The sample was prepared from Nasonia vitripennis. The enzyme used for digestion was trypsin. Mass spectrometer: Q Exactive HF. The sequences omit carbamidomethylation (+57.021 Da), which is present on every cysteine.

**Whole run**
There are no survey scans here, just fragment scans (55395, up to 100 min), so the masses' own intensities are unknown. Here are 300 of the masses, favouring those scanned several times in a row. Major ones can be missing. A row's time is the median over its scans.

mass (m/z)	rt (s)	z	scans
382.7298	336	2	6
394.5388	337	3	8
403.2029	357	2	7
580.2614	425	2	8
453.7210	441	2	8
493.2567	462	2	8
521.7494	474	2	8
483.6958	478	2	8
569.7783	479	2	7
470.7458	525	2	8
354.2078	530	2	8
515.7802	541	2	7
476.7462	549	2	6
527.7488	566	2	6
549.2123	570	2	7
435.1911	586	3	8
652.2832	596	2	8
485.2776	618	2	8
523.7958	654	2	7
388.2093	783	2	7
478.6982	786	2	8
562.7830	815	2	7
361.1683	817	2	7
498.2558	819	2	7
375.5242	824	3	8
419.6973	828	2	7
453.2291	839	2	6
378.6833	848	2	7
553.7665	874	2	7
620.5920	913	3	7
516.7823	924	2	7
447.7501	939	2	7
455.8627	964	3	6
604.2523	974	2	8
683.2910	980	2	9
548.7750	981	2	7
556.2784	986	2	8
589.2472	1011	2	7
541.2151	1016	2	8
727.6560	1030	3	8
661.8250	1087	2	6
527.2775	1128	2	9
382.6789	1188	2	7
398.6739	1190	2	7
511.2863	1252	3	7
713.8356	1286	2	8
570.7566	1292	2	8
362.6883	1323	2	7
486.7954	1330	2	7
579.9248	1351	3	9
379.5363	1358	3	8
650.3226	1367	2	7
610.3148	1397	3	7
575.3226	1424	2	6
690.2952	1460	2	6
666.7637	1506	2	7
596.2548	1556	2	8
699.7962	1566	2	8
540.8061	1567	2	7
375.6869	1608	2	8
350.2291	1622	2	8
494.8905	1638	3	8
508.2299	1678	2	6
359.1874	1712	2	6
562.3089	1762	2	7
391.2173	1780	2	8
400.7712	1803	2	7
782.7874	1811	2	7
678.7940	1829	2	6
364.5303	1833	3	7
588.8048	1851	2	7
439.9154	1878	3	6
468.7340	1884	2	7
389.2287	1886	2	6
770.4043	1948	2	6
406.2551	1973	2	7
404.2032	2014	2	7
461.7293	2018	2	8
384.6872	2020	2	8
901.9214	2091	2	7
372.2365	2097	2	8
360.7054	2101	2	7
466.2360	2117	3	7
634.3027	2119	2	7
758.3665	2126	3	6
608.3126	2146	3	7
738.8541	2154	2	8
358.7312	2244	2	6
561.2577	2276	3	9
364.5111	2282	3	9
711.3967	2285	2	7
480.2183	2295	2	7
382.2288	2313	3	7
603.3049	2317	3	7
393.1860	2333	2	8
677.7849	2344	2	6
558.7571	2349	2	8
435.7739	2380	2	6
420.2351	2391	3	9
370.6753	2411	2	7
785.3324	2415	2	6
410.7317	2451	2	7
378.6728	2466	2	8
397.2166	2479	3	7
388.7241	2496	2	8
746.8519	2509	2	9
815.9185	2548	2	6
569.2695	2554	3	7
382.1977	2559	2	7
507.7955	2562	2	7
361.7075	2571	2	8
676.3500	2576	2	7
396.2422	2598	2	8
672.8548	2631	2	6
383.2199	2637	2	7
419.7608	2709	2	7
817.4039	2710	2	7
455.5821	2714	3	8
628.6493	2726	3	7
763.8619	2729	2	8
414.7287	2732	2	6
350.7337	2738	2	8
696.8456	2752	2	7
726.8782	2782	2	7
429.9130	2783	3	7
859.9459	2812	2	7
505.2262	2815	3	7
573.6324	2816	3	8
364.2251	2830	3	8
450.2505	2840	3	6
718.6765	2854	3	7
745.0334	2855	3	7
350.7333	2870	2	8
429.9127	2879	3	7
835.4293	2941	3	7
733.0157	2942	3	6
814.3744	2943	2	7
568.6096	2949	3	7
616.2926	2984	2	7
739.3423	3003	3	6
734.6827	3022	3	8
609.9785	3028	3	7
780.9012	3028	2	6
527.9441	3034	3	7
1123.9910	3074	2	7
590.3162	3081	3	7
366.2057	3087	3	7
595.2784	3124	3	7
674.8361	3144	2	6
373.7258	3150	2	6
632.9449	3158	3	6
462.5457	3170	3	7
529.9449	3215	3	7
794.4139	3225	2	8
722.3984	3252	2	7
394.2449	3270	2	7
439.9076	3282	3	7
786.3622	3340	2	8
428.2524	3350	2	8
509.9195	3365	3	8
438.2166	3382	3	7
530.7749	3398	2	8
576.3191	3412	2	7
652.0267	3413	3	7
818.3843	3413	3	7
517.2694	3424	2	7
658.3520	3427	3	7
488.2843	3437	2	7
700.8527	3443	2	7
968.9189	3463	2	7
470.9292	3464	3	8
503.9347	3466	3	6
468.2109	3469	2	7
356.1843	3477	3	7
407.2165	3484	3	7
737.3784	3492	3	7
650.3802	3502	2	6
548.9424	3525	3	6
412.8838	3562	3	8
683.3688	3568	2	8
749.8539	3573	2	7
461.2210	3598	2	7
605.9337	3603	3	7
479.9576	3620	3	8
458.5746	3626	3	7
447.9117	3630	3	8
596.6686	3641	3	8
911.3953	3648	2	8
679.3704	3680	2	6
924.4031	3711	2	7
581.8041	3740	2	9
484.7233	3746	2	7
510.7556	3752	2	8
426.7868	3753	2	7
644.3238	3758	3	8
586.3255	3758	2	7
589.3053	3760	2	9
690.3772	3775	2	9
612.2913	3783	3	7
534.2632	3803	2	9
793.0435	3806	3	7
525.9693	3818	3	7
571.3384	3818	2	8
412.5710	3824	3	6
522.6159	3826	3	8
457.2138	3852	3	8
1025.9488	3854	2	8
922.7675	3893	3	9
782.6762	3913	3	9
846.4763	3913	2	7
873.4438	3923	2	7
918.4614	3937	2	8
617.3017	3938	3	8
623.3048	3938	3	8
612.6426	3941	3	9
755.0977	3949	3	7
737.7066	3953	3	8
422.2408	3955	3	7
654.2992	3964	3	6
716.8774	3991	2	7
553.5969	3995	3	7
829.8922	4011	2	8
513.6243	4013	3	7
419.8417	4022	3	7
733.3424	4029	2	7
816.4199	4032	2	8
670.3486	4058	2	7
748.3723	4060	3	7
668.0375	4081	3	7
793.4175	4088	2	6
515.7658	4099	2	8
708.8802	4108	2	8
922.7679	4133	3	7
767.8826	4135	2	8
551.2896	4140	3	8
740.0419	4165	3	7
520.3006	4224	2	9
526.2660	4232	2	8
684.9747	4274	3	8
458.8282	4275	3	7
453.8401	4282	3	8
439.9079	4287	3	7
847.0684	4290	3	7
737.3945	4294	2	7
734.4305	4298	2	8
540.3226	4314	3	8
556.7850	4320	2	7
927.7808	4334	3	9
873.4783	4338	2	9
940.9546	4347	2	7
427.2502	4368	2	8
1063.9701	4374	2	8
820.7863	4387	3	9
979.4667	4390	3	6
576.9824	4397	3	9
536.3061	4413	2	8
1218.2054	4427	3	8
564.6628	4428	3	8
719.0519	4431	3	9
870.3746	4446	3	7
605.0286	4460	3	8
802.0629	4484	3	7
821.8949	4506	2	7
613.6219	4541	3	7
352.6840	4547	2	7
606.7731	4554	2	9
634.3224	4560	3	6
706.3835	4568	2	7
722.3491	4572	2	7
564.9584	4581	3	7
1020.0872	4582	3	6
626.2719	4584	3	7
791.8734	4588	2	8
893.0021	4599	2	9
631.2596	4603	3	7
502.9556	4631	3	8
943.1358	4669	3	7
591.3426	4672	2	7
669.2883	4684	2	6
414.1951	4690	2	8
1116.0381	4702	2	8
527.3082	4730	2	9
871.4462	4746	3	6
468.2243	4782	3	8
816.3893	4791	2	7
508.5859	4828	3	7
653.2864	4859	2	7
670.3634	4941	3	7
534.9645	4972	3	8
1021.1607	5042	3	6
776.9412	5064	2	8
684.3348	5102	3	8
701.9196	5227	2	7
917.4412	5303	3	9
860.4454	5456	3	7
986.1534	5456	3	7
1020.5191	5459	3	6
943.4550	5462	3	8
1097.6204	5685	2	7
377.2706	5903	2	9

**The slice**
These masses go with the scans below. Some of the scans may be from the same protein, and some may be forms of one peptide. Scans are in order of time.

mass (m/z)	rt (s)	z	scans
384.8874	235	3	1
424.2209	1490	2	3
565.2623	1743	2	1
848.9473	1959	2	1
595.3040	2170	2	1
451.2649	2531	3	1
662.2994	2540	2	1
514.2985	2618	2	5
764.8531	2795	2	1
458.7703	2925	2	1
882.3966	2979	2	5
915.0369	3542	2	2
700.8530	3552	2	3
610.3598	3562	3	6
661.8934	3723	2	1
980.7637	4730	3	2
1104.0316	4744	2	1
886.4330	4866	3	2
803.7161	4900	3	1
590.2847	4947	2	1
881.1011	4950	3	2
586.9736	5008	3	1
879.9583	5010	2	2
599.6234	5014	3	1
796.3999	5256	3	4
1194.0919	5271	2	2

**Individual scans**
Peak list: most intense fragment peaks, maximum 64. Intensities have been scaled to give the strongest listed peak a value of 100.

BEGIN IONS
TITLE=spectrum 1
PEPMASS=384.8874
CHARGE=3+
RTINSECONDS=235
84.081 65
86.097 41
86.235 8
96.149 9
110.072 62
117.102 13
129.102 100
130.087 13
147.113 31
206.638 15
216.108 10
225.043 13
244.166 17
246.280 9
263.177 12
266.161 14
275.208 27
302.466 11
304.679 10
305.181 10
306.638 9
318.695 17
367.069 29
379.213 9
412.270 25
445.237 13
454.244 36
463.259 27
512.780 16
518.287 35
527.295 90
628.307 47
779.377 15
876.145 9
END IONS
Suggested sequence: VQRDEIHKK - 99%
From: Beta-ureidopropionase (100113520, A0A7M7G525)
Peak annotations:
m/z 84.081: immonium K-NH3
m/z 86.097: immonium L/I
m/z 110.072: immonium H
m/z 129.102: y1-H2O
m/z 130.087: y1-NH3
m/z 147.113: y1
m/z 206.638: y3^2
m/z 263.177: y4^2
m/z 266.161: internal HK
m/z 275.208: y2
m/z 318.695: y5-H2O^2
m/z 379.213: p-NH3^3
m/z 412.270: y3
m/z 463.259: y7^2
m/z 518.287: y8-H2O^2
m/z 527.295: y8^2
m/z 628.307: b5

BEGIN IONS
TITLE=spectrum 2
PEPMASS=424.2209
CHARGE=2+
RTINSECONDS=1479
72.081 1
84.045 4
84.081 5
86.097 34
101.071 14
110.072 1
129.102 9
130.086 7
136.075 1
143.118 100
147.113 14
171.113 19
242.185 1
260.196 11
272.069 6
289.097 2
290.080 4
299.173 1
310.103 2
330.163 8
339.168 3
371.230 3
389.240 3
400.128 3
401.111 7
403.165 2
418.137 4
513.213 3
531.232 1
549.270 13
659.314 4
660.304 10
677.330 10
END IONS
Suggested sequence: GLQCELK - 99%
From: Beta-ureidopropionase (100113520, A0A7M7G525)
Peak annotations:
m/z 84.045: immonium E-H2O
m/z 84.081: immonium K-NH3
m/z 86.097: immonium L/I
m/z 101.071: immonium Q
m/z 129.102: y1-H2O
m/z 130.086: y1-NH3
m/z 143.118: a2
m/z 147.113: y1
m/z 171.113: b2
m/z 242.185: y2-H2O
m/z 260.196: y2
m/z 272.069: internal CE-H2O
m/z 289.097: internal QC
m/z 290.080: internal CE
m/z 299.173: b3
m/z 330.163: y5-H2O^2
m/z 339.168: y5^2
m/z 371.230: y3-H2O
m/z 389.240: y3
m/z 400.128: internal QCE-H2O
m/z 403.165: internal CEL
m/z 418.137: internal QCE
m/z 549.270: y4
m/z 659.314: y5-H2O
m/z 660.304: y5-NH3
m/z 677.330: y5

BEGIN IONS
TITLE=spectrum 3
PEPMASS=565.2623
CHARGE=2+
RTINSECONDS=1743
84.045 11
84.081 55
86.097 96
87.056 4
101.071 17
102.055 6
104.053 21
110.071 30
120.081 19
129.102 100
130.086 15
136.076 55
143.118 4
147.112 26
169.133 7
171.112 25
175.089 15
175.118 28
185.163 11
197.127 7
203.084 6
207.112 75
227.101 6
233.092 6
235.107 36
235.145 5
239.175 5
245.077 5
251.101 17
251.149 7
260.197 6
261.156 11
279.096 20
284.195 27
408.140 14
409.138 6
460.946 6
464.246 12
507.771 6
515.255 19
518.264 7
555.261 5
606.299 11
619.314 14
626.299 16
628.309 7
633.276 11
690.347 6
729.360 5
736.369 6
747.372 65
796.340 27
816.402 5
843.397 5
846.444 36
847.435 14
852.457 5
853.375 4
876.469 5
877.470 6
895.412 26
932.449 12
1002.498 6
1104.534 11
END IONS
Suggested sequence: SFVYNEENK - 99%
From: Ataxin-10 (A0A7M7QHZ1)
Peak annotations:
m/z 84.045: immonium E-H2O
m/z 84.081: immonium K-NH3
m/z 87.056: immonium N
m/z 102.055: immonium E
m/z 120.081: immonium F
m/z 129.102: y1-H2O
m/z 130.086: y1-NH3
m/z 136.076: immonium Y
m/z 147.112: y1
m/z 207.112: a2
m/z 235.107: b2
m/z 261.156: y2
m/z 633.276: y5
m/z 796.340: y6
m/z 895.412: y7
Apparently also in the isolation window: VAIVGATGQTGR (2+, m/z 565.32): b2 171.112, y1 175.118, b3 284.195, y5 518.264, y6 619.314, y7 690.347, y8 747.372, y9 846.444

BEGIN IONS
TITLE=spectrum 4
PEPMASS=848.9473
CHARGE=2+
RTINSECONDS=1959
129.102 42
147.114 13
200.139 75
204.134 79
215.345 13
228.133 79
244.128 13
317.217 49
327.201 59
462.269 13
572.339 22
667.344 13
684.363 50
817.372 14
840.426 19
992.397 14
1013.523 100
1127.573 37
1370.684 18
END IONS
Suggested sequence: NLVDKNPENQEVIGK - 99%
From: Ataxin-10 (A0A7M7QHZ1)
Peak annotations:
m/z 129.102: y1-H2O
m/z 147.114: y1
m/z 200.139: a2
m/z 204.134: y2
m/z 228.133: b2
m/z 244.128: internal DK
m/z 317.217: y3
m/z 327.201: b3
m/z 667.344: b6-NH3
m/z 684.363: b6
m/z 840.426: p-NH3^2
m/z 1013.523: y9
m/z 1127.573: y10
m/z 1370.684: y12

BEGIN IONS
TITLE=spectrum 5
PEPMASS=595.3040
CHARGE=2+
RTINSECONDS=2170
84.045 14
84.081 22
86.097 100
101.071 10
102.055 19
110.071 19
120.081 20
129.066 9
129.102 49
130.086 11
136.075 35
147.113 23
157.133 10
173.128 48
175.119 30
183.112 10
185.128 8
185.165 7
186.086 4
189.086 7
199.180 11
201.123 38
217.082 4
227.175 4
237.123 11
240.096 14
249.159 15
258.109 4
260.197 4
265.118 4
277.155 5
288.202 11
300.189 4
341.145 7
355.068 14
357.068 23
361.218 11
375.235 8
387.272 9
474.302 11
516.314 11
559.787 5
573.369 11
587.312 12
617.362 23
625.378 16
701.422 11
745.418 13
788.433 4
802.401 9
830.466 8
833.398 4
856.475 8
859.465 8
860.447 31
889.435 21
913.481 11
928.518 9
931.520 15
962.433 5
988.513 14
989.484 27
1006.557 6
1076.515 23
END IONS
Suggested sequence: LSEDQTEVLR - 99%
From: Ataxin-10 (A0A7M7QHZ1)
Peak annotations:
m/z 84.045: immonium E-H2O
m/z 86.097: immonium L/I
m/z 101.071: immonium Q
m/z 102.055: immonium E
m/z 173.128: a2
m/z 175.119: y1
m/z 183.112: b2-H2O
m/z 201.123: b2
m/z 288.202: y2
m/z 387.272: y3
m/z 516.314: y4
m/z 617.362: y5
m/z 745.418: y6
m/z 860.447: y7
m/z 989.484: y8
m/z 1076.515: y9

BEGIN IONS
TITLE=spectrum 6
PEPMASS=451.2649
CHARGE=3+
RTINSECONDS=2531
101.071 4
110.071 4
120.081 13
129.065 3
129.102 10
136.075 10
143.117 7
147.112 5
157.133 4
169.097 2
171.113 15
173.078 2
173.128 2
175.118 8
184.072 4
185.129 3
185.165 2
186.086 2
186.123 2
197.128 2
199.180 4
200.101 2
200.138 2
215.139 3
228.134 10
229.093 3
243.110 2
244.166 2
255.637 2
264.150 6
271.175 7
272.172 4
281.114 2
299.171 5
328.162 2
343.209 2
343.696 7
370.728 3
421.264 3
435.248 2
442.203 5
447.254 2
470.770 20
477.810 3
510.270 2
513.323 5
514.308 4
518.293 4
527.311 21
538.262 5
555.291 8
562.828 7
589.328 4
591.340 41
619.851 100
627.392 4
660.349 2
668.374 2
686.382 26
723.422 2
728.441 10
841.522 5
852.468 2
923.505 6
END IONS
Suggested sequence: LGGAIAEQLRAPR - 99%
From: Beta-ureidopropionase (100113520, A0A7M7G525)
Peak annotations:
m/z 101.071: immonium Q
m/z 143.117: a2
m/z 157.133: internal AI-CO
m/z 169.097: internal AP
m/z 171.113: b2
m/z 175.118: y1
m/z 185.129: internal AI
m/z 186.086: internal GGA
m/z 200.138: a3
m/z 228.134: b3
m/z 271.175: a4
m/z 272.172: y2
m/z 299.171: b4
m/z 343.209: y3
m/z 370.728: y6^2
m/z 435.248: y7^2
m/z 470.770: y8^2
m/z 527.311: y9^2
m/z 562.828: y10^2
m/z 591.340: y11^2
m/z 619.851: y12^2
m/z 723.422: y6-NH3
m/z 852.468: y7-NH3
m/z 923.505: y8-NH3
Apparently also in the isolation window: GAAQNIIPAATGAAK (3+, m/z 451.92): b2 129.065, y1 147.112, b3 200.101, b4 328.162, b5 442.203, y5 447.254, y6 518.293, b6 555.291, y7 589.328, b7 668.374, y8 686.382

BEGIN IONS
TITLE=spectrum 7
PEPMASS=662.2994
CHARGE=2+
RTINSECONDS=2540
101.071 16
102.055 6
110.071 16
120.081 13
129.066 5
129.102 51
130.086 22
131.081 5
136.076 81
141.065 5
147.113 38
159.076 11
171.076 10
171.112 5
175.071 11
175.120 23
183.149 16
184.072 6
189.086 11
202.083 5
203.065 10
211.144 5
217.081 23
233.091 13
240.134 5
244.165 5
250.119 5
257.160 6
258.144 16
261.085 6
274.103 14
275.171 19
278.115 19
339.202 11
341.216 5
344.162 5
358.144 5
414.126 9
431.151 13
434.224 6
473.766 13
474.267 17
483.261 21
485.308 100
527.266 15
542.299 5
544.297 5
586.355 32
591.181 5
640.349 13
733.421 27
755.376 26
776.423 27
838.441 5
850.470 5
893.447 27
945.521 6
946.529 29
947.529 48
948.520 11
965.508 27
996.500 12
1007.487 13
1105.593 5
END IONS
Suggested sequence: DSNNCFTPLQK - 90%
From: Ataxin-10 (A0A7M7QHZ1)
Peak annotations:
m/z 101.071: immonium Q
m/z 120.081: immonium F
m/z 129.102: y1-H2O
m/z 130.086: y1-NH3
m/z 147.113: y1
m/z 175.071: a2
m/z 203.065: b2
m/z 257.160: y2-H2O
m/z 258.144: y2-NH3
m/z 275.171: y2
m/z 339.202: internal PLQ
m/z 414.126: b4-NH3
m/z 431.151: b4
m/z 485.308: y4
m/z 586.355: y5
m/z 591.181: b5
m/z 733.421: y6
m/z 893.447: y7
m/z 1007.487: y8

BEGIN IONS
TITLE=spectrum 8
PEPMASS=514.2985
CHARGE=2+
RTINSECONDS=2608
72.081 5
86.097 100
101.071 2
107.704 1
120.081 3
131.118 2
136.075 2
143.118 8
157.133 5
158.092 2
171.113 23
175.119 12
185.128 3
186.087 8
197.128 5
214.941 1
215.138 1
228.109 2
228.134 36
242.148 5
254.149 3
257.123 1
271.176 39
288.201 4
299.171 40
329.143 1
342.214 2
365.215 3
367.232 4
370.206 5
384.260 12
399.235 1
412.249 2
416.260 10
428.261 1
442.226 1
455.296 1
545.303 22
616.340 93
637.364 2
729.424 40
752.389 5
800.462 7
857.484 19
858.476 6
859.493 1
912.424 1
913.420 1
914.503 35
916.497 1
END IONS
Compared with scan 6, this peptide measures about 324.19 Da lighter. The peaks in common include that scan's b2, b3, b4 and y1. Moved by the same mass, divided by the ion's charge: scan 6's y9^2 to 365.215 (y6^2 here).
Suggested sequence: LGGAIAEQLR - 99%
From: Beta-ureidopropionase (100113520, A0A7M7G525)
Peak annotations:
m/z 86.097: immonium L/I
m/z 101.071: immonium Q
m/z 143.118: a2
m/z 157.133: internal AI-CO
m/z 158.092: y1-NH3
m/z 171.113: b2
m/z 175.119: y1
m/z 185.128: internal AI
m/z 186.087: internal GGA
m/z 228.134: b3
m/z 242.148: internal QL
m/z 271.176: y2-NH3
m/z 288.201: y2
m/z 299.171: b4
m/z 329.143: internal AEQ
m/z 365.215: y6^2
m/z 399.235: y3-NH3
m/z 416.260: y3
m/z 442.226: internal IAEQ
m/z 545.303: y4
m/z 616.340: y5
m/z 729.424: y6
m/z 800.462: y7
m/z 857.484: y8
m/z 914.503: y9

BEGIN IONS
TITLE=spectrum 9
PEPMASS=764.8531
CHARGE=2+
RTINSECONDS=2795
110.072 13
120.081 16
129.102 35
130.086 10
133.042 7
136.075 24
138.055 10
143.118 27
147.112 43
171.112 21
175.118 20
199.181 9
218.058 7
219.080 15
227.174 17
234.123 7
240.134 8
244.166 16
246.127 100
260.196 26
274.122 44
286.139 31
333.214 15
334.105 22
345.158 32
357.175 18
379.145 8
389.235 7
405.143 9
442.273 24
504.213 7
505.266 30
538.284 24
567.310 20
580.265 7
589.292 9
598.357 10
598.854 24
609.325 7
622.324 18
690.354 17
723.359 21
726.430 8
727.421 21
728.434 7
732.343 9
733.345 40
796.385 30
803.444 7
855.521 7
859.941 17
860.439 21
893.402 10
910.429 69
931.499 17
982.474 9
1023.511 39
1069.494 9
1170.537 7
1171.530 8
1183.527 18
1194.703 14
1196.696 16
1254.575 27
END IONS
Suggested sequence: CLANSCVNGYLEK as its M+1 isotope - 98%
From: Ataxin-10 (A0A7M7QHZ1)
Peak annotations:
m/z 129.102: y1-H2O
m/z 130.086: y1-NH3
m/z 133.042: a1
m/z 136.075: immonium Y
m/z 147.112: y1
m/z 246.127: a2
m/z 274.122: b2
m/z 345.158: b3
m/z 389.235: y3
m/z 609.325: y5
m/z 723.359: y6
m/z 982.474: y8
m/z 1069.494: y9
m/z 1183.527: y10
m/z 1254.575: y11

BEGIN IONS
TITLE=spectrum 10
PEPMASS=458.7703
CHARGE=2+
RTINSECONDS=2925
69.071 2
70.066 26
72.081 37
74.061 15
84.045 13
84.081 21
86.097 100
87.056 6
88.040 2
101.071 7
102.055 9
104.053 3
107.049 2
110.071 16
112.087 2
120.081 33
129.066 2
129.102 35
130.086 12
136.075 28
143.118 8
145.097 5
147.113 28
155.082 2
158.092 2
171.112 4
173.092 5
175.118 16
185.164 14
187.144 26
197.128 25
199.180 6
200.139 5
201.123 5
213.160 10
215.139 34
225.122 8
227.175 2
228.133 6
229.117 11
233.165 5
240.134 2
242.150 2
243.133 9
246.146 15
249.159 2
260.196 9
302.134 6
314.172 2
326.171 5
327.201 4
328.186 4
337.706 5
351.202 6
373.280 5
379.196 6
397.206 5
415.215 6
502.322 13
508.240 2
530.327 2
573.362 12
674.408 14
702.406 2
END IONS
Suggested sequence: ELTAELIK - 99%
From: Ataxin-10 (A0A7M7QHZ1)
Peak annotations:
m/z 74.061: immonium T
m/z 84.045: immonium E-H2O
m/z 84.081: immonium K-NH3
m/z 86.097: immonium L/I
m/z 102.055: a1
m/z 129.102: y1-H2O
m/z 130.086: y1-NH3
m/z 147.113: y1
m/z 215.139: a2
m/z 225.122: b2-H2O
m/z 243.133: b2
m/z 260.196: y2
m/z 302.134: internal TAE
m/z 314.172: internal AEL
m/z 326.171: b3-H2O
m/z 337.706: y6^2
m/z 373.280: y3
m/z 397.206: b4-H2O
m/z 415.215: b4
m/z 502.322: y4
m/z 573.362: y5
m/z 674.408: y6

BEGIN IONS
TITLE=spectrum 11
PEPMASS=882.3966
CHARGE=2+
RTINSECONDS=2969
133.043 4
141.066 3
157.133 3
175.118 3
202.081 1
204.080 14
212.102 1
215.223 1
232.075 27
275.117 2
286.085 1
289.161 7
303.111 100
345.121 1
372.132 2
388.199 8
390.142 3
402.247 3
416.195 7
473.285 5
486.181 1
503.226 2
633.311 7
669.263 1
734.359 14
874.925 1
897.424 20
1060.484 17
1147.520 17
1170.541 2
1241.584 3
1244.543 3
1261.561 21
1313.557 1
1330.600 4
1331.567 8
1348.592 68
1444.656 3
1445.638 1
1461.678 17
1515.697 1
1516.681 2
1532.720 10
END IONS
Suggested sequence: CAAISNSYYTCAINR - 99%
From: Beta-ureidopropionase (100113520, A0A7M7G525)
Peak annotations:
m/z 133.043: a1
m/z 175.118: y1
m/z 202.081: internal SN
m/z 204.080: a2
m/z 232.075: b2
m/z 275.117: a3
m/z 289.161: y2
m/z 303.111: b3
m/z 388.199: a4
m/z 402.247: y3
m/z 416.195: b4
m/z 473.285: y4
m/z 503.226: b5
m/z 633.311: y5
m/z 734.359: y6
m/z 897.424: y7
m/z 1060.484: y8
m/z 1147.520: y9
m/z 1244.543: y10-NH3
m/z 1261.561: y10
m/z 1331.567: y11-NH3
m/z 1348.592: y11
m/z 1444.656: y12-NH3
m/z 1461.678: y12
m/z 1515.697: y13-NH3
m/z 1532.720: y13

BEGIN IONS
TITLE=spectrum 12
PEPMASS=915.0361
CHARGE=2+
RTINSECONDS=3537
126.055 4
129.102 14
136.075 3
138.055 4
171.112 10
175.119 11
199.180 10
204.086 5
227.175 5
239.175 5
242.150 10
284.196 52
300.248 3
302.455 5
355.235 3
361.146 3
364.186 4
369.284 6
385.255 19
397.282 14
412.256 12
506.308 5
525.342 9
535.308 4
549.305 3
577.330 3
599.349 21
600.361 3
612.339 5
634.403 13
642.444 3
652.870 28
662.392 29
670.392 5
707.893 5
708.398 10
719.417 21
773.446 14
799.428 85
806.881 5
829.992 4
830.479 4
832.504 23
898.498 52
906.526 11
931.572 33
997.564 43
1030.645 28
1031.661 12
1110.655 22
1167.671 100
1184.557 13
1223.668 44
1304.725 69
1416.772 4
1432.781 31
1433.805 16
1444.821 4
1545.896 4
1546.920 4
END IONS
Suggested sequence: VAIIQHGLVVPTSEPIR - 99%
From: Beta-ureidopropionase (100113520, A0A7M7G525)
Peak annotations:
m/z 171.112: b2
m/z 175.119: y1
m/z 199.180: internal II-CO
m/z 227.175: internal II
m/z 242.150: internal IQ
m/z 284.196: b3
m/z 355.235: internal IIQ
m/z 369.284: a4
m/z 385.255: y3
m/z 397.282: b4
m/z 525.342: b5
m/z 634.403: a6
m/z 652.870: y12^2
m/z 662.392: b6
m/z 707.893: y13-H2O^2
m/z 708.398: y13-NH3^2
m/z 719.417: b7
m/z 773.446: y14^2
m/z 799.428: y7
m/z 829.992: y15^2
m/z 832.504: b8
m/z 898.498: y8
m/z 906.526: p-NH3^2
m/z 931.572: b9
m/z 997.564: y9
m/z 1030.645: b10
m/z 1110.655: y10
m/z 1167.671: y11
m/z 1304.725: y12
m/z 1432.781: y13
m/z 1444.821: b14
m/z 1545.896: y14

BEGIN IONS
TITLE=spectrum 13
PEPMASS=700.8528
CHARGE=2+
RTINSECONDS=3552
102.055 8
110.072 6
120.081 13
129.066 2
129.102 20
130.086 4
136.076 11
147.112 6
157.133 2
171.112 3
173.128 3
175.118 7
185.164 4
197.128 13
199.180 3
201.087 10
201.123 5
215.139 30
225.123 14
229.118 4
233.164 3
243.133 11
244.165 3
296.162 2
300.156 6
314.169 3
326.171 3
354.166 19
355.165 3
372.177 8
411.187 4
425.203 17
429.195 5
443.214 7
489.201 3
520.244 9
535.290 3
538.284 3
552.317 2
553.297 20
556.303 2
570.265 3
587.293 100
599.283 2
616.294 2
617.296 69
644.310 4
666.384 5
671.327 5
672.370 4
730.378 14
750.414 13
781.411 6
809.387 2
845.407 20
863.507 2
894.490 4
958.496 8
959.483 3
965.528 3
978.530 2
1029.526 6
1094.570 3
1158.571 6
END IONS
Suggested sequence: EIEALDLPPM(+15.99)EK - 99%
From: Beta-ureidopropionase (100113520, A0A7M7G525)
Peak annotations:
m/z 102.055: a1
m/z 129.102: y1-H2O
m/z 130.086: y1-NH3
m/z 147.112: y1
m/z 201.087: internal EA
m/z 201.123: internal LD-CO
m/z 215.139: a2
m/z 225.123: b2-H2O
m/z 229.118: internal LD
m/z 243.133: b2
m/z 296.162: internal IEA-H2O
m/z 300.156: internal ALD
m/z 314.169: internal IEA
m/z 326.171: internal DLP
m/z 354.166: b3-H2O
m/z 372.177: b3
m/z 425.203: b4-H2O
m/z 429.195: internal EALD
m/z 443.214: b4
m/z 520.244: y4
m/z 538.284: b5-H2O
m/z 553.297: y5-CH4SO
m/z 556.303: b5
m/z 599.283: y5-H2O
m/z 617.296: y5
m/z 666.384: y6-CH4SO
m/z 671.327: b6
m/z 730.378: y6
m/z 781.411: y7-CH4SO
m/z 845.407: y7
m/z 894.490: y8-CH4SO
m/z 958.496: y8
m/z 965.528: y9-CH4SO
m/z 978.530: b9
m/z 1029.526: y9
m/z 1094.570: y10-CH4SO
m/z 1158.571: y10

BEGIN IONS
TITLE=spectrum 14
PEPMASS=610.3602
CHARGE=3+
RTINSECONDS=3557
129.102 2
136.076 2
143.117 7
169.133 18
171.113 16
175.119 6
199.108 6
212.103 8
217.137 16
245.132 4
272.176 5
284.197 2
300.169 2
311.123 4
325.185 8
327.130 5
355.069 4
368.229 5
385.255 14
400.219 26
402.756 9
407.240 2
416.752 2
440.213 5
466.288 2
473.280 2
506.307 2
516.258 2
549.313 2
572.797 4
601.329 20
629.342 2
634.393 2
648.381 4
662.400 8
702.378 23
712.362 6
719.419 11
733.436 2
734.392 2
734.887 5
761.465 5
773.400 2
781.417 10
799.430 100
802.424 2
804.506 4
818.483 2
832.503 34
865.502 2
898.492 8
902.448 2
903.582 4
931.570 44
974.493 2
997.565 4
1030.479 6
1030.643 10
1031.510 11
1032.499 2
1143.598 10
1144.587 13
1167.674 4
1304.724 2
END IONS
The same neutral mass as scan 12, at another charge and at about the same time. Shared peaks include scan 12's b10, y1, y3, y7, y8, y9, y11 and y12.
Suggested sequence: VAIIQHGLVVPTSEPIR - 99%
From: Beta-ureidopropionase (100113520, A0A7M7G525)
Peak annotations:
m/z 143.117: a2
m/z 171.113: b2
m/z 175.119: y1
m/z 199.108: internal PT
m/z 284.197: b3
m/z 368.229: y3-NH3
m/z 385.255: y3
m/z 400.219: y7^2
m/z 407.240: internal HGLV
m/z 416.752: b8^2
m/z 466.288: b9^2
m/z 601.329: y5
m/z 662.400: b6
m/z 702.378: y6
m/z 719.419: b7
m/z 781.417: y7-H2O
m/z 799.430: y7
m/z 804.506: a8
m/z 832.503: b8
m/z 865.502: y16^2
m/z 898.492: y8
m/z 903.582: a9
m/z 931.570: b9
m/z 997.565: y9
m/z 1030.643: b10
m/z 1167.674: y11
m/z 1304.724: y12

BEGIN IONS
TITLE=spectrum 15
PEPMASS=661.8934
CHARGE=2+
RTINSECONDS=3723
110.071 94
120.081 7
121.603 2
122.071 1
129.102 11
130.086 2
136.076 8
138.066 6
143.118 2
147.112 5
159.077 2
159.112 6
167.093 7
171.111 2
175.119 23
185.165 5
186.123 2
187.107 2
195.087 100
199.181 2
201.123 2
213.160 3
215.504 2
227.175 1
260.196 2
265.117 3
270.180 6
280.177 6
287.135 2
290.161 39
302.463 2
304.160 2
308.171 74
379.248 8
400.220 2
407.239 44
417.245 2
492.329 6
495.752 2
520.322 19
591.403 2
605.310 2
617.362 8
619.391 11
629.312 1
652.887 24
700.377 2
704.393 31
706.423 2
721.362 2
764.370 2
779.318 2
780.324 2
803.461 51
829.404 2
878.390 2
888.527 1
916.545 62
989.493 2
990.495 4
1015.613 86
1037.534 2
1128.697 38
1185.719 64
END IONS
Suggested sequence: HGIVIVSSILER - 99%
From: Beta-ureidopropionase (100113520, A0A7M7G525)
Peak annotations:
m/z 110.071: immonium H
m/z 143.118: internal GI-CO
m/z 159.112: internal VS-CO
m/z 167.093: a2
m/z 171.111: internal GI
m/z 175.119: y1
m/z 185.165: internal IV-CO
m/z 187.107: internal VS
m/z 195.087: b2
m/z 199.181: internal IL-CO
m/z 201.123: internal SI
m/z 213.160: internal IV
m/z 227.175: internal IL
m/z 270.180: internal GIV
m/z 280.177: a3
m/z 287.135: y2-NH3
m/z 290.161: b3-H2O
m/z 304.160: y2
m/z 308.171: b3
m/z 400.220: y3-NH3
m/z 407.239: b4
m/z 417.245: y3
m/z 492.329: a5
m/z 520.322: b5
m/z 617.362: y5
m/z 619.391: b6
m/z 652.887: p-H2O^2
m/z 704.393: y6
m/z 706.423: b7
m/z 803.461: y7
m/z 888.527: b9-H2O
m/z 916.545: y8
m/z 1015.613: y9
m/z 1128.697: y10
m/z 1185.719: y11

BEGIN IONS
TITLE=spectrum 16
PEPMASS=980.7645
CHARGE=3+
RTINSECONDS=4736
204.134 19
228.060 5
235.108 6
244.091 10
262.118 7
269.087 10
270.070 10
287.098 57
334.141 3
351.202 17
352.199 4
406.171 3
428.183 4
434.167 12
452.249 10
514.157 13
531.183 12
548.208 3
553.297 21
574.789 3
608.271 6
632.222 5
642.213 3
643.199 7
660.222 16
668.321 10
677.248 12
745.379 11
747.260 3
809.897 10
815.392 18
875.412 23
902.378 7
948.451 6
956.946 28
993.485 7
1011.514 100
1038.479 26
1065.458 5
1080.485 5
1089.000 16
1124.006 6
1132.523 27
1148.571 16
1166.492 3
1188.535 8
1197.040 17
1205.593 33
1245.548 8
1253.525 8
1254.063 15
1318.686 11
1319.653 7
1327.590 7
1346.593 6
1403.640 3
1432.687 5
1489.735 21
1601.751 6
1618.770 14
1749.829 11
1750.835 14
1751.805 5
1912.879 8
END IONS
Suggested sequence: NGDFNESTYYMEGNLGHPVFDTTFGK - 99%
From: Beta-ureidopropionase (100113520, A0A7M7G525)
Peak annotations:
m/z 204.134: y2
m/z 244.091: internal NE
m/z 262.118: internal FN
m/z 269.087: b3-H2O
m/z 270.070: b3-NH3
m/z 287.098: b3
m/z 351.202: y3
m/z 406.171: a4
m/z 428.183: internal TYY
m/z 434.167: b4
m/z 452.249: y4
m/z 531.183: b5-NH3
m/z 548.208: b5
m/z 553.297: y5
m/z 574.789: y10^2
m/z 660.222: b6-NH3
m/z 668.321: y6
m/z 677.248: b6
m/z 745.379: y14^2
m/z 747.260: b7-NH3
m/z 809.897: y15^2
m/z 815.392: y7
m/z 875.412: y16^2
m/z 956.946: y17^2
m/z 1011.514: y9
m/z 1038.479: y18^2
m/z 1080.485: y19-NH3^2
m/z 1089.000: y19^2
m/z 1124.006: y20-NH3^2
m/z 1132.523: y20^2
m/z 1148.571: y10
m/z 1188.535: y21-NH3^2
m/z 1197.040: y21^2
m/z 1205.593: y11
m/z 1245.548: y22-NH3^2
m/z 1254.063: y22^2
m/z 1318.686: y12
m/z 1327.590: y23^2
m/z 1489.735: y14
m/z 1601.751: y15-NH3
m/z 1618.770: y15
m/z 1749.829: y16
m/z 1750.835: y16 13C
m/z 1912.879: y17

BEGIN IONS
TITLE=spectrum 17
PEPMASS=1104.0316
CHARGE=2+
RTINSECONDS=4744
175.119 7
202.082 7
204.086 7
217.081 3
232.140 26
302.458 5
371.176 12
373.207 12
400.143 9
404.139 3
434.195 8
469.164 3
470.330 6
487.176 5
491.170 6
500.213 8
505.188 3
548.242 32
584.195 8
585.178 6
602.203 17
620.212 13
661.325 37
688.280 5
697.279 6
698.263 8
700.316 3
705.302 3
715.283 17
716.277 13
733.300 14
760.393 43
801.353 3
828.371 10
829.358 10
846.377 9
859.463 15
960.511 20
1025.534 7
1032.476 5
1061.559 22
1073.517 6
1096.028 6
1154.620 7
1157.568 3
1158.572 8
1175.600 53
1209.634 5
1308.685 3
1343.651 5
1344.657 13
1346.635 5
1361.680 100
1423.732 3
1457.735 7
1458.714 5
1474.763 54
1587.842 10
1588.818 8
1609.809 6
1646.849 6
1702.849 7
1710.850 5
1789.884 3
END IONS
Suggested sequence: ESSNSDIIWNTTVVINSDGR - 99%
From: Beta-ureidopropionase (100113520, A0A7M7G525)
Peak annotations:
m/z 175.119: y1
m/z 202.082: internal SN
m/z 217.081: b2
m/z 232.140: y2
m/z 400.143: b4-H2O
m/z 404.139: internal SNSD
m/z 434.195: y4
m/z 487.176: b5-H2O
m/z 505.188: b5
m/z 548.242: y5
m/z 602.203: b6-H2O
m/z 620.212: b6
m/z 661.325: y6
m/z 705.302: a7
m/z 715.283: b7-H2O
m/z 716.277: b7-NH3
m/z 733.300: b7
m/z 760.393: y7
m/z 828.371: b8-H2O
m/z 829.358: b8-NH3
m/z 846.377: b8
m/z 859.463: y8
m/z 960.511: y9
m/z 1061.559: y10
m/z 1158.572: y11-NH3
m/z 1175.600: y11
m/z 1344.657: y12-NH3
m/z 1361.680: y12
m/z 1457.735: y13-NH3
m/z 1474.763: y13
m/z 1587.842: y14

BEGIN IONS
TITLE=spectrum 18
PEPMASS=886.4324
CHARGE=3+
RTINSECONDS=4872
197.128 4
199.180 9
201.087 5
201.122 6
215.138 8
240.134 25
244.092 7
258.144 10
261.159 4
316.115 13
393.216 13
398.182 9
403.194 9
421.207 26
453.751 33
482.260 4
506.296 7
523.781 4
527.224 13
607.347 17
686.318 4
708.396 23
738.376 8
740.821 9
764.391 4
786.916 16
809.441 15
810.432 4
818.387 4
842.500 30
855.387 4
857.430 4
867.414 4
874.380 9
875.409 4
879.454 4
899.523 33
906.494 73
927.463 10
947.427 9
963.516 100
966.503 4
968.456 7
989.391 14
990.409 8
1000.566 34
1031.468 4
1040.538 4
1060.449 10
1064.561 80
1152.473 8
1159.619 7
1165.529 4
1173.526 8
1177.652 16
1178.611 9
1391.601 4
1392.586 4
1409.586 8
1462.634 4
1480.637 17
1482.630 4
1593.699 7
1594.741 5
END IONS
Suggested sequence: EKYPWNEFAEDALTGPTTTLM(+15.99)VK - 99%
From: Beta-ureidopropionase (100113520, A0A7M7G525)
Peak annotations:
m/z 197.128: internal LT-H2O
m/z 201.087: internal AE
m/z 215.138: internal LT
m/z 240.134: b2-H2O
m/z 244.092: internal NE
m/z 258.144: b2
m/z 316.115: internal AED
m/z 393.216: y3
m/z 398.182: internal PWN
m/z 403.194: b3-H2O
m/z 421.207: b3
m/z 453.751: y8^2
m/z 482.260: y9^2
m/z 506.296: y4
m/z 523.781: y10-H2O^2
m/z 527.224: internal PWNE
m/z 607.347: y5
m/z 708.396: y6
m/z 740.821: b12^2
m/z 809.441: y7
m/z 818.387: b6
m/z 842.500: y8-CH4SO
m/z 899.523: y9-CH4SO
m/z 906.494: y8
m/z 947.427: b7
m/z 963.516: y9
m/z 1000.566: y10-CH4SO
m/z 1064.561: y10
m/z 1165.529: b9
m/z 1177.652: y11
m/z 1409.586: b11
m/z 1462.634: b12-H2O
m/z 1480.637: b12

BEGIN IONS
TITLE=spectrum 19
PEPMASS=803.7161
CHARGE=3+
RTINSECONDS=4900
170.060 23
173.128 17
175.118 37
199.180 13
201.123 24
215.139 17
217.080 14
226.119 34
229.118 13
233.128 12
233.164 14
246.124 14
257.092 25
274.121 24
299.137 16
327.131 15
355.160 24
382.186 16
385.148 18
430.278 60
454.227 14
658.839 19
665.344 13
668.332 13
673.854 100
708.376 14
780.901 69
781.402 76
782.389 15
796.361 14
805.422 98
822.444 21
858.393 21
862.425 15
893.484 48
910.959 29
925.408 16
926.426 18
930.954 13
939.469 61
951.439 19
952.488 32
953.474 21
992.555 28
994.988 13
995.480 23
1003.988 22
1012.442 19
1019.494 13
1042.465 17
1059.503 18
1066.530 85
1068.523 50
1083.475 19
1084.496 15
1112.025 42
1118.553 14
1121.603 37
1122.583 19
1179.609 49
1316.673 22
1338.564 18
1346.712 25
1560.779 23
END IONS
Suggested sequence: WSEEGPYPFHINFPYDGVVR - 99%
From: Ataxin-10 (A0A7M7QHZ1)
Peak annotations:
m/z 175.118: y1
m/z 217.080: internal SE
m/z 246.124: a2
m/z 274.121: b2
m/z 382.186: internal PFH
m/z 385.148: b3-H2O
m/z 430.278: y4
m/z 658.839: y11^2
m/z 708.376: y6
m/z 780.901: y13^2
m/z 781.402: y13^2 13C
m/z 805.422: y7
m/z 862.425: y14^2
m/z 910.959: y15^2
m/z 930.954: y16-NH3^2
m/z 939.469: y16^2
m/z 952.488: y8
m/z 994.988: y17-H2O^2
m/z 995.480: y17-NH3^2
m/z 1003.988: y17^2
m/z 1059.503: y18-H2O^2
m/z 1066.530: y9
m/z 1068.523: y18^2
m/z 1112.025: y19^2
m/z 1179.609: y10
m/z 1316.673: y11
m/z 1560.779: y13

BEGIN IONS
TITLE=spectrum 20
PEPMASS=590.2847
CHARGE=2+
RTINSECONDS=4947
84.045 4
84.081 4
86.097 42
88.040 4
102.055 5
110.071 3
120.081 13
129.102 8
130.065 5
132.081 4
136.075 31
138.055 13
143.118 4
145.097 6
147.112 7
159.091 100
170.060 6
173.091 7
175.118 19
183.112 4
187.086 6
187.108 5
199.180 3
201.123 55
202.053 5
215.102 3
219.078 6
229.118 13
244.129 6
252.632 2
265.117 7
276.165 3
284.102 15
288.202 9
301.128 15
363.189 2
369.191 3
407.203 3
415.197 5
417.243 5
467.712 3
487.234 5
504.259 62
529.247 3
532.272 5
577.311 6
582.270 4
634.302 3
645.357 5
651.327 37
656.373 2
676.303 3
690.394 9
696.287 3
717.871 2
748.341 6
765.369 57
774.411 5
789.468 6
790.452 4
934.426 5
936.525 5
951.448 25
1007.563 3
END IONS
Suggested sequence: DLWNFPMTR - 99%
From: Beta-ureidopropionase (100113520, A0A7M7G525)
Peak annotations:
m/z 86.097: immonium L/I
m/z 88.040: a1
m/z 120.081: immonium F
m/z 159.091: immonium W
m/z 175.118: y1
m/z 201.123: a2
m/z 229.118: b2
m/z 252.632: y4^2
m/z 276.165: y2
m/z 301.128: internal WN
m/z 407.203: y3
m/z 415.197: b3
m/z 467.712: y7-NH3^2
m/z 487.234: y4-NH3
m/z 504.259: y4
m/z 634.302: y5-NH3
m/z 651.327: y5
m/z 676.303: b5
m/z 748.341: y6-NH3
m/z 765.369: y6
m/z 934.426: y7-NH3
m/z 951.448: y7
Apparently also in the isolation window: TAAFVLAMLSR (2+, m/z 590.33): b2 173.091, b3 244.129, y5 577.311, y6 690.394, y7 789.468, y8 936.525, y9 1007.563

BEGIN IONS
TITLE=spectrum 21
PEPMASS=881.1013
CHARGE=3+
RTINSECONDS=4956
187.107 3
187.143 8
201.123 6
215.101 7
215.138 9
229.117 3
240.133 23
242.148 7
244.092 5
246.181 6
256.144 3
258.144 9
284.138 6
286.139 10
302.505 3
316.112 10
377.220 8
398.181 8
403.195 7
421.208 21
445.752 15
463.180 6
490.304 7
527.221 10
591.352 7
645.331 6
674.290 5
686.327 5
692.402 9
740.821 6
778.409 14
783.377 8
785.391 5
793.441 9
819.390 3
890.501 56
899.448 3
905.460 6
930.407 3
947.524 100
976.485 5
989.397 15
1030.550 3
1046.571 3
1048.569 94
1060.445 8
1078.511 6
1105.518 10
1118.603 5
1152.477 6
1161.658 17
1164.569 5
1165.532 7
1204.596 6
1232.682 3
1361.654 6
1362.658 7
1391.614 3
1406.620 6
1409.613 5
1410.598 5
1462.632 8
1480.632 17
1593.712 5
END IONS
Relative to scan 18, the neutral mass is about 15.99 Da lighter. The peaks in common include scan 18's b2, b3, b9, b11, b12 and b12^2. Moved by the same mass: that scan's y3 to 377.220, y4 to 490.304, y5 to 591.352, y6 to 692.402, y7 to 793.441.
Suggested sequence: EKYPWNEFAEDALTGPTTTLMVK - 99%
From: Beta-ureidopropionase (100113520, A0A7M7G525)
Peak annotations:
m/z 187.143: internal LT-CO
m/z 215.138: internal LT
m/z 240.133: b2-H2O
m/z 244.092: internal NE
m/z 246.181: y2
m/z 256.144: internal PW-CO
m/z 258.144: b2
m/z 284.138: internal PW
m/z 316.112: internal AED
m/z 377.220: y3
m/z 398.181: internal PWN
m/z 403.195: b3-H2O
m/z 421.208: b3
m/z 445.752: y8^2
m/z 463.180: internal FAED
m/z 490.304: y4
m/z 527.221: internal PWNE
m/z 591.352: y5
m/z 674.290: internal PWNEF
m/z 686.327: b5-H2O
m/z 692.402: y6
m/z 740.821: b12^2
m/z 793.441: y7
m/z 890.501: y8
m/z 930.407: b7-NH3
m/z 947.524: y9
m/z 1030.550: y10-H2O
m/z 1048.569: y10
m/z 1161.658: y11
m/z 1165.532: b9
m/z 1232.682: y12
m/z 1409.613: b11
m/z 1462.632: b12-H2O
m/z 1480.632: b12
m/z 1593.712: b13

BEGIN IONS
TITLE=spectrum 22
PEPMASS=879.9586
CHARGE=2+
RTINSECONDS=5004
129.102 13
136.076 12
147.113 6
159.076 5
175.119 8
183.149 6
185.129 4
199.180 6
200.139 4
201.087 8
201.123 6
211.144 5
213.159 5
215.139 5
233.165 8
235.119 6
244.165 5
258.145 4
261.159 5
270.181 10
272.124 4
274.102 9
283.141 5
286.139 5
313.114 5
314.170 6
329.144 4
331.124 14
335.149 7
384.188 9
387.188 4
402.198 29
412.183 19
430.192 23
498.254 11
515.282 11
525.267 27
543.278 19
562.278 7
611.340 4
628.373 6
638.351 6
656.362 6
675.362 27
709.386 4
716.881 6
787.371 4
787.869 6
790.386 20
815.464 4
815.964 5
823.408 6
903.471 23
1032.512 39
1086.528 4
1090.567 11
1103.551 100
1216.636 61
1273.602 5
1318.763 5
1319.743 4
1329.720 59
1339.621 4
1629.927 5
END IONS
Suggested sequence: TGDGVLIAEIDLNLCR - 99%
From: Beta-ureidopropionase (100113520, A0A7M7G525)
Peak annotations:
m/z 159.076: b2
m/z 175.119: y1
m/z 185.129: internal IA
m/z 201.087: internal AE
m/z 213.159: internal VL
m/z 270.181: internal GVL
m/z 272.124: internal DGV
m/z 274.102: b3
m/z 313.114: b4-H2O
m/z 314.170: internal IAE
m/z 329.144: internal GDGV
m/z 331.124: b4
m/z 335.149: y2
m/z 402.198: a5
m/z 412.183: b5-H2O
m/z 430.192: b5
m/z 515.282: a6
m/z 525.267: b6-H2O
m/z 543.278: b6
m/z 562.278: y4
m/z 638.351: b7-H2O
m/z 656.362: b7
m/z 675.362: y5
m/z 709.386: b8-H2O
m/z 790.386: y6
m/z 903.471: y7
m/z 1032.512: y8
m/z 1086.528: y9-NH3
m/z 1103.551: y9
m/z 1216.636: y10
m/z 1329.720: y11

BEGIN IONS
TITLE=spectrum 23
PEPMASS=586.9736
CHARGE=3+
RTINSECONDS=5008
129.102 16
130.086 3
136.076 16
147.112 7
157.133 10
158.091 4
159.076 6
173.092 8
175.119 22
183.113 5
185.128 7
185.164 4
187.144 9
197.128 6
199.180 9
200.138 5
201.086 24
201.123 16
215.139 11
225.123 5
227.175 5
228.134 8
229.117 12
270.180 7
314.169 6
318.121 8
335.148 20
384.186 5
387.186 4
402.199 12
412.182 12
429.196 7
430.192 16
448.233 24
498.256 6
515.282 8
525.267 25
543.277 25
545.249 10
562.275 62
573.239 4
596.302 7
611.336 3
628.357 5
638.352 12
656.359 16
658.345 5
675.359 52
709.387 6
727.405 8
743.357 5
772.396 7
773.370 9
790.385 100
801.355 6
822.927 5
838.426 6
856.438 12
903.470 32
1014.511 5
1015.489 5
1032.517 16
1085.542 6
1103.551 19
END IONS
The same neutral mass as scan 22, at another charge and at about the same time. The peaks in common include that scan's y1, y2, y4, y5, y6, y7, y8 and y9.
Suggested sequence: TGDGVLIAEIDLNLCR - 99%
From: Beta-ureidopropionase (100113520, A0A7M7G525)
Peak annotations:
m/z 157.133: internal IA-CO
m/z 158.091: y1-NH3
m/z 159.076: b2
m/z 173.092: internal AE-CO
m/z 175.119: y1
m/z 185.128: internal IA
m/z 199.180: internal LI-CO
m/z 200.138: internal LN-CO
m/z 201.086: internal AE
m/z 201.123: internal ID-CO
m/z 227.175: internal LI
m/z 228.134: internal LN
m/z 229.117: internal ID
m/z 270.180: internal GVL
m/z 314.169: internal IAE
m/z 318.121: y2-NH3
m/z 335.148: y2
m/z 387.186: y6-NH3^2
m/z 402.199: a5
m/z 412.182: b5-H2O
m/z 429.196: internal AEID
m/z 430.192: b5
m/z 448.233: y3
m/z 515.282: a6
m/z 525.267: b6-H2O
m/z 543.277: b6
m/z 545.249: y4-NH3
m/z 562.275: y4
m/z 638.352: b7-H2O
m/z 656.359: b7
m/z 675.359: y5
m/z 709.387: b8-H2O
m/z 790.385: y6
m/z 838.426: b9-H2O
m/z 856.438: b9
m/z 903.470: y7
m/z 1014.511: y8-H2O
m/z 1015.489: y8-NH3
m/z 1032.517: y8
m/z 1085.542: y9-H2O
m/z 1103.551: y9

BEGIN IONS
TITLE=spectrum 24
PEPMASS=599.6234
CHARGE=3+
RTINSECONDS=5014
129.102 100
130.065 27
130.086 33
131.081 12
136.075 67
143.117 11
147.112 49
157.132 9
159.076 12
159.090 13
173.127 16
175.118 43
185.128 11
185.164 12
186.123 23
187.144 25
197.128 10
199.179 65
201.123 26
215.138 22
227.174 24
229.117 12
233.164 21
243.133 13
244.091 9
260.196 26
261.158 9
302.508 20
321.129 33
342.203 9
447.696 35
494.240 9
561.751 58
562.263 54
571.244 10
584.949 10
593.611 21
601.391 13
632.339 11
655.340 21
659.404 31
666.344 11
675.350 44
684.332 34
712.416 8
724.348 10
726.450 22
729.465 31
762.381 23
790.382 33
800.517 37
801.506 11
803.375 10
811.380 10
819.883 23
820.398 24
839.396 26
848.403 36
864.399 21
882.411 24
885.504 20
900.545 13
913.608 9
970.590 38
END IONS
Against scan 22, this peptide measures about 37.95 Da heavier. The peaks in common include scan 22's b2, y1, y5 and y6.
Suggested sequence: TGDGVLIAEIDLNLCR plus a calcium ion in place of two protons (+37.947 Da), site not determined - 90%
From: Beta-ureidopropionase (100113520, A0A7M7G525)
Peak annotations:
m/z 131.081: a2
m/z 159.076: b2
m/z 175.118: y1
m/z 562.263: y4
m/z 571.244: y9^2
m/z 593.611: p-H2O^3
m/z 675.350: y5
m/z 684.332: y11^2
m/z 762.381: y13^2
m/z 790.382: y6
m/z 811.380: y14-NH3^2
m/z 819.883: y14^2
m/z 839.396: y15-H2O^2
m/z 848.403: y15^2

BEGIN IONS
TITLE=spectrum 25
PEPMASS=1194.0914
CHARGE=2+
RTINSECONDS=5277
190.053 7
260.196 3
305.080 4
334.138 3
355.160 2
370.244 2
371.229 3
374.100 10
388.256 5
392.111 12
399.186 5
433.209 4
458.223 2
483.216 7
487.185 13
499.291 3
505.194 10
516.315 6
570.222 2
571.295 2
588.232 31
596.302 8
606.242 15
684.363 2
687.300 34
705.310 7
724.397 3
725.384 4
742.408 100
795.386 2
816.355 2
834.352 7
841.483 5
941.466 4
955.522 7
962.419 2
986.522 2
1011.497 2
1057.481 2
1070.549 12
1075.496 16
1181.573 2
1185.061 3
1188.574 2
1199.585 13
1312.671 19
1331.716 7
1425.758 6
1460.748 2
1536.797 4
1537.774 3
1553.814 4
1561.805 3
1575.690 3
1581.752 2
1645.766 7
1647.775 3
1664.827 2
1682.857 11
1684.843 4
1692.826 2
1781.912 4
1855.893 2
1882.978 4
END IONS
Suggested sequence: (+42.01)-M(+15.99)DSLTVEQILEDNVPEQQLK - 99%
From: Beta-ureidopropionase (100113520, A0A7M7G525)
Peak annotations:
m/z 190.053: b1
m/z 260.196: y2
m/z 305.080: b2
m/z 355.160: internal PEQ
m/z 370.244: y3-H2O
m/z 371.229: y3-NH3
m/z 374.100: b3-H2O
m/z 388.256: y3
m/z 392.111: b3
m/z 458.223: internal TVEQ
m/z 483.216: internal PEQQ
m/z 487.185: b4-H2O
m/z 499.291: y4-NH3
m/z 505.194: b4
m/z 516.315: y4
m/z 588.232: b5-H2O
m/z 596.302: internal PEQQL
m/z 606.242: b5
m/z 687.300: b6-H2O
m/z 705.310: b6
m/z 724.397: y6-H2O
m/z 725.384: y6-NH3
m/z 742.408: y6
m/z 816.355: b7-H2O
m/z 834.352: b7
m/z 841.483: y7
m/z 955.522: y8
m/z 962.419: b8
m/z 1011.497: b9-CH4SO
m/z 1057.481: b9-H2O
m/z 1070.549: y9
m/z 1075.496: b9
m/z 1181.573: y10-H2O
m/z 1188.574: b10
m/z 1199.585: y10
m/z 1312.671: y11
m/z 1425.758: y12
m/z 1536.797: y13-NH3
m/z 1553.814: y13
m/z 1581.752: b14-CH4SO
m/z 1645.766: b14
m/z 1664.827: y14-H2O
m/z 1682.857: y14
m/z 1781.912: y15
m/z 1882.978: y16

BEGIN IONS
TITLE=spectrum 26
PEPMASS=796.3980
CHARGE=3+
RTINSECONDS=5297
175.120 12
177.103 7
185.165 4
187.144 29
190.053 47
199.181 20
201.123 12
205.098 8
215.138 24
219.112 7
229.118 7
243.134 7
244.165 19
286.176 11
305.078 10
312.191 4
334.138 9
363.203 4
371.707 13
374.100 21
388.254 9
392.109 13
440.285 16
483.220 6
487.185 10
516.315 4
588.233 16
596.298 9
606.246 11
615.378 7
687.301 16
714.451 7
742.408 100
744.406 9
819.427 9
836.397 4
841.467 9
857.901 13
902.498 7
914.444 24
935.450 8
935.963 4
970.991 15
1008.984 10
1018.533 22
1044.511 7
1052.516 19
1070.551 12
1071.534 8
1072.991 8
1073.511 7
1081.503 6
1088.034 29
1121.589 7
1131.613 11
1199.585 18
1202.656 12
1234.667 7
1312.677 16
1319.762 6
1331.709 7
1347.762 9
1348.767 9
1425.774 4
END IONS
Same neutral mass as scan 25, at another charge and at about the same time. Recurring here: that scan's y3, y4, y6, y7, y9, y10, y11 and y12.
Suggested sequence: (+42.01)-M(+15.99)DSLTVEQILEDNVPEQQLK - 90%
From: Beta-ureidopropionase (100113520, A0A7M7G525)
Peak annotations:
m/z 190.053: b1
m/z 305.078: b2
m/z 371.707: y6^2
m/z 374.100: b3-H2O
m/z 388.254: y3
m/z 392.109: b3
m/z 483.220: internal PEQQ
m/z 487.185: b4-H2O
m/z 516.315: y4
m/z 588.233: b5-H2O
m/z 606.246: b5
m/z 687.301: b6-H2O
m/z 742.408: y6
m/z 841.467: y7
m/z 1070.551: y9
m/z 1199.585: y10
m/z 1312.677: y11
m/z 1425.774: y12

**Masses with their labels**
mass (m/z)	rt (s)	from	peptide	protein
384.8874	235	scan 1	VQRDEIHKK	Beta-ureidopropionase (A0A7M7G525)
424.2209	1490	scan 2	GLQCELK	Beta-ureidopropionase (A0A7M7G525)
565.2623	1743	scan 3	SFVYNEENK	Ataxin-10 (A0A7M7QHZ1)
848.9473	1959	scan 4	NLVDKNPENQEVIGK	Ataxin-10 (A0A7M7QHZ1)
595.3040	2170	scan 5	LSEDQTEVLR	Ataxin-10 (A0A7M7QHZ1)
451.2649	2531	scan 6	LGGAIAEQLRAPR	Beta-ureidopropionase (A0A7M7G525)
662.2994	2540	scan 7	DSNNCFTPLQK	Ataxin-10 (A0A7M7QHZ1)
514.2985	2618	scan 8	LGGAIAEQLR	Beta-ureidopropionase (A0A7M7G525)
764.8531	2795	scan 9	CLANSCVNGYLEK as its M+1 isotope	Ataxin-10 (A0A7M7QHZ1)
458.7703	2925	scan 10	ELTAELIK	Ataxin-10 (A0A7M7QHZ1)
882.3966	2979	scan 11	CAAISNSYYTCAINR	Beta-ureidopropionase (A0A7M7G525)
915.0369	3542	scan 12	VAIIQHGLVVPTSEPIR	Beta-ureidopropionase (A0A7M7G525)
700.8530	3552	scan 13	EIEALDLPPM(+15.99)EK	Beta-ureidopropionase (A0A7M7G525)
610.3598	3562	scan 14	VAIIQHGLVVPTSEPIR	Beta-ureidopropionase (A0A7M7G525)
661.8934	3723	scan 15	HGIVIVSSILER	Beta-ureidopropionase (A0A7M7G525)
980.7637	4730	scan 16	NGDFNESTYYMEGNLGHPVFDTTFGK	Beta-ureidopropionase (A0A7M7G525)
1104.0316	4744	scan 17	ESSNSDIIWNTTVVINSDGR	Beta-ureidopropionase (A0A7M7G525)
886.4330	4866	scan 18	EKYPWNEFAEDALTGPTTTLM(+15.99)VK	Beta-ureidopropionase (A0A7M7G525)
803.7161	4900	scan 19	WSEEGPYPFHINFPYDGVVR	Ataxin-10 (A0A7M7QHZ1)
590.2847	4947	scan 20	DLWNFPMTR	Beta-ureidopropionase (A0A7M7G525)
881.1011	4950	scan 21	EKYPWNEFAEDALTGPTTTLMVK	Beta-ureidopropionase (A0A7M7G525)
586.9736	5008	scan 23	TGDGVLIAEIDLNLCR	Beta-ureidopropionase (A0A7M7G525)
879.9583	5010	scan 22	TGDGVLIAEIDLNLCR	Beta-ureidopropionase (A0A7M7G525)
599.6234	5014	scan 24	TGDGVLIAEIDLNLCR with a calcium ion in place of two protons (+37.947 Da) (unlocalised)	Beta-ureidopropionase (A0A7M7G525)
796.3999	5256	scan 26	(+42.01)-M(+15.99)DSLTVEQILEDNVPEQQLK	Beta-ureidopropionase (A0A7M7G525)
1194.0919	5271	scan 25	(+42.01)-M(+15.99)DSLTVEQILEDNVPEQQLK	Beta-ureidopropionase (A0A7M7G525)

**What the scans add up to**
- Scans 1, 2, 6, 8, 11, 12, 13, 14, 15, 16, 17, 18, 20, 21, 22, 23, 24, 25 and 26: 14 peptides of Beta-ureidopropionase (100113520, A0A7M7G525). These scans cover residues 1-20, 30-48, 52-64, 68-93, 125-147, 152-183, 196-221, 268-282, 327-342 and 346-354 of its 378 residues.
- Scans 3, 4, 5, 7, 9, 10 and 19: 7 peptides of Ataxin-10 (A0A7M7QHZ1). These scans cover residues 67-79, 106-125, 141-150, 226-233, 281-289, 374-384 and 474-488 of its 525 residues.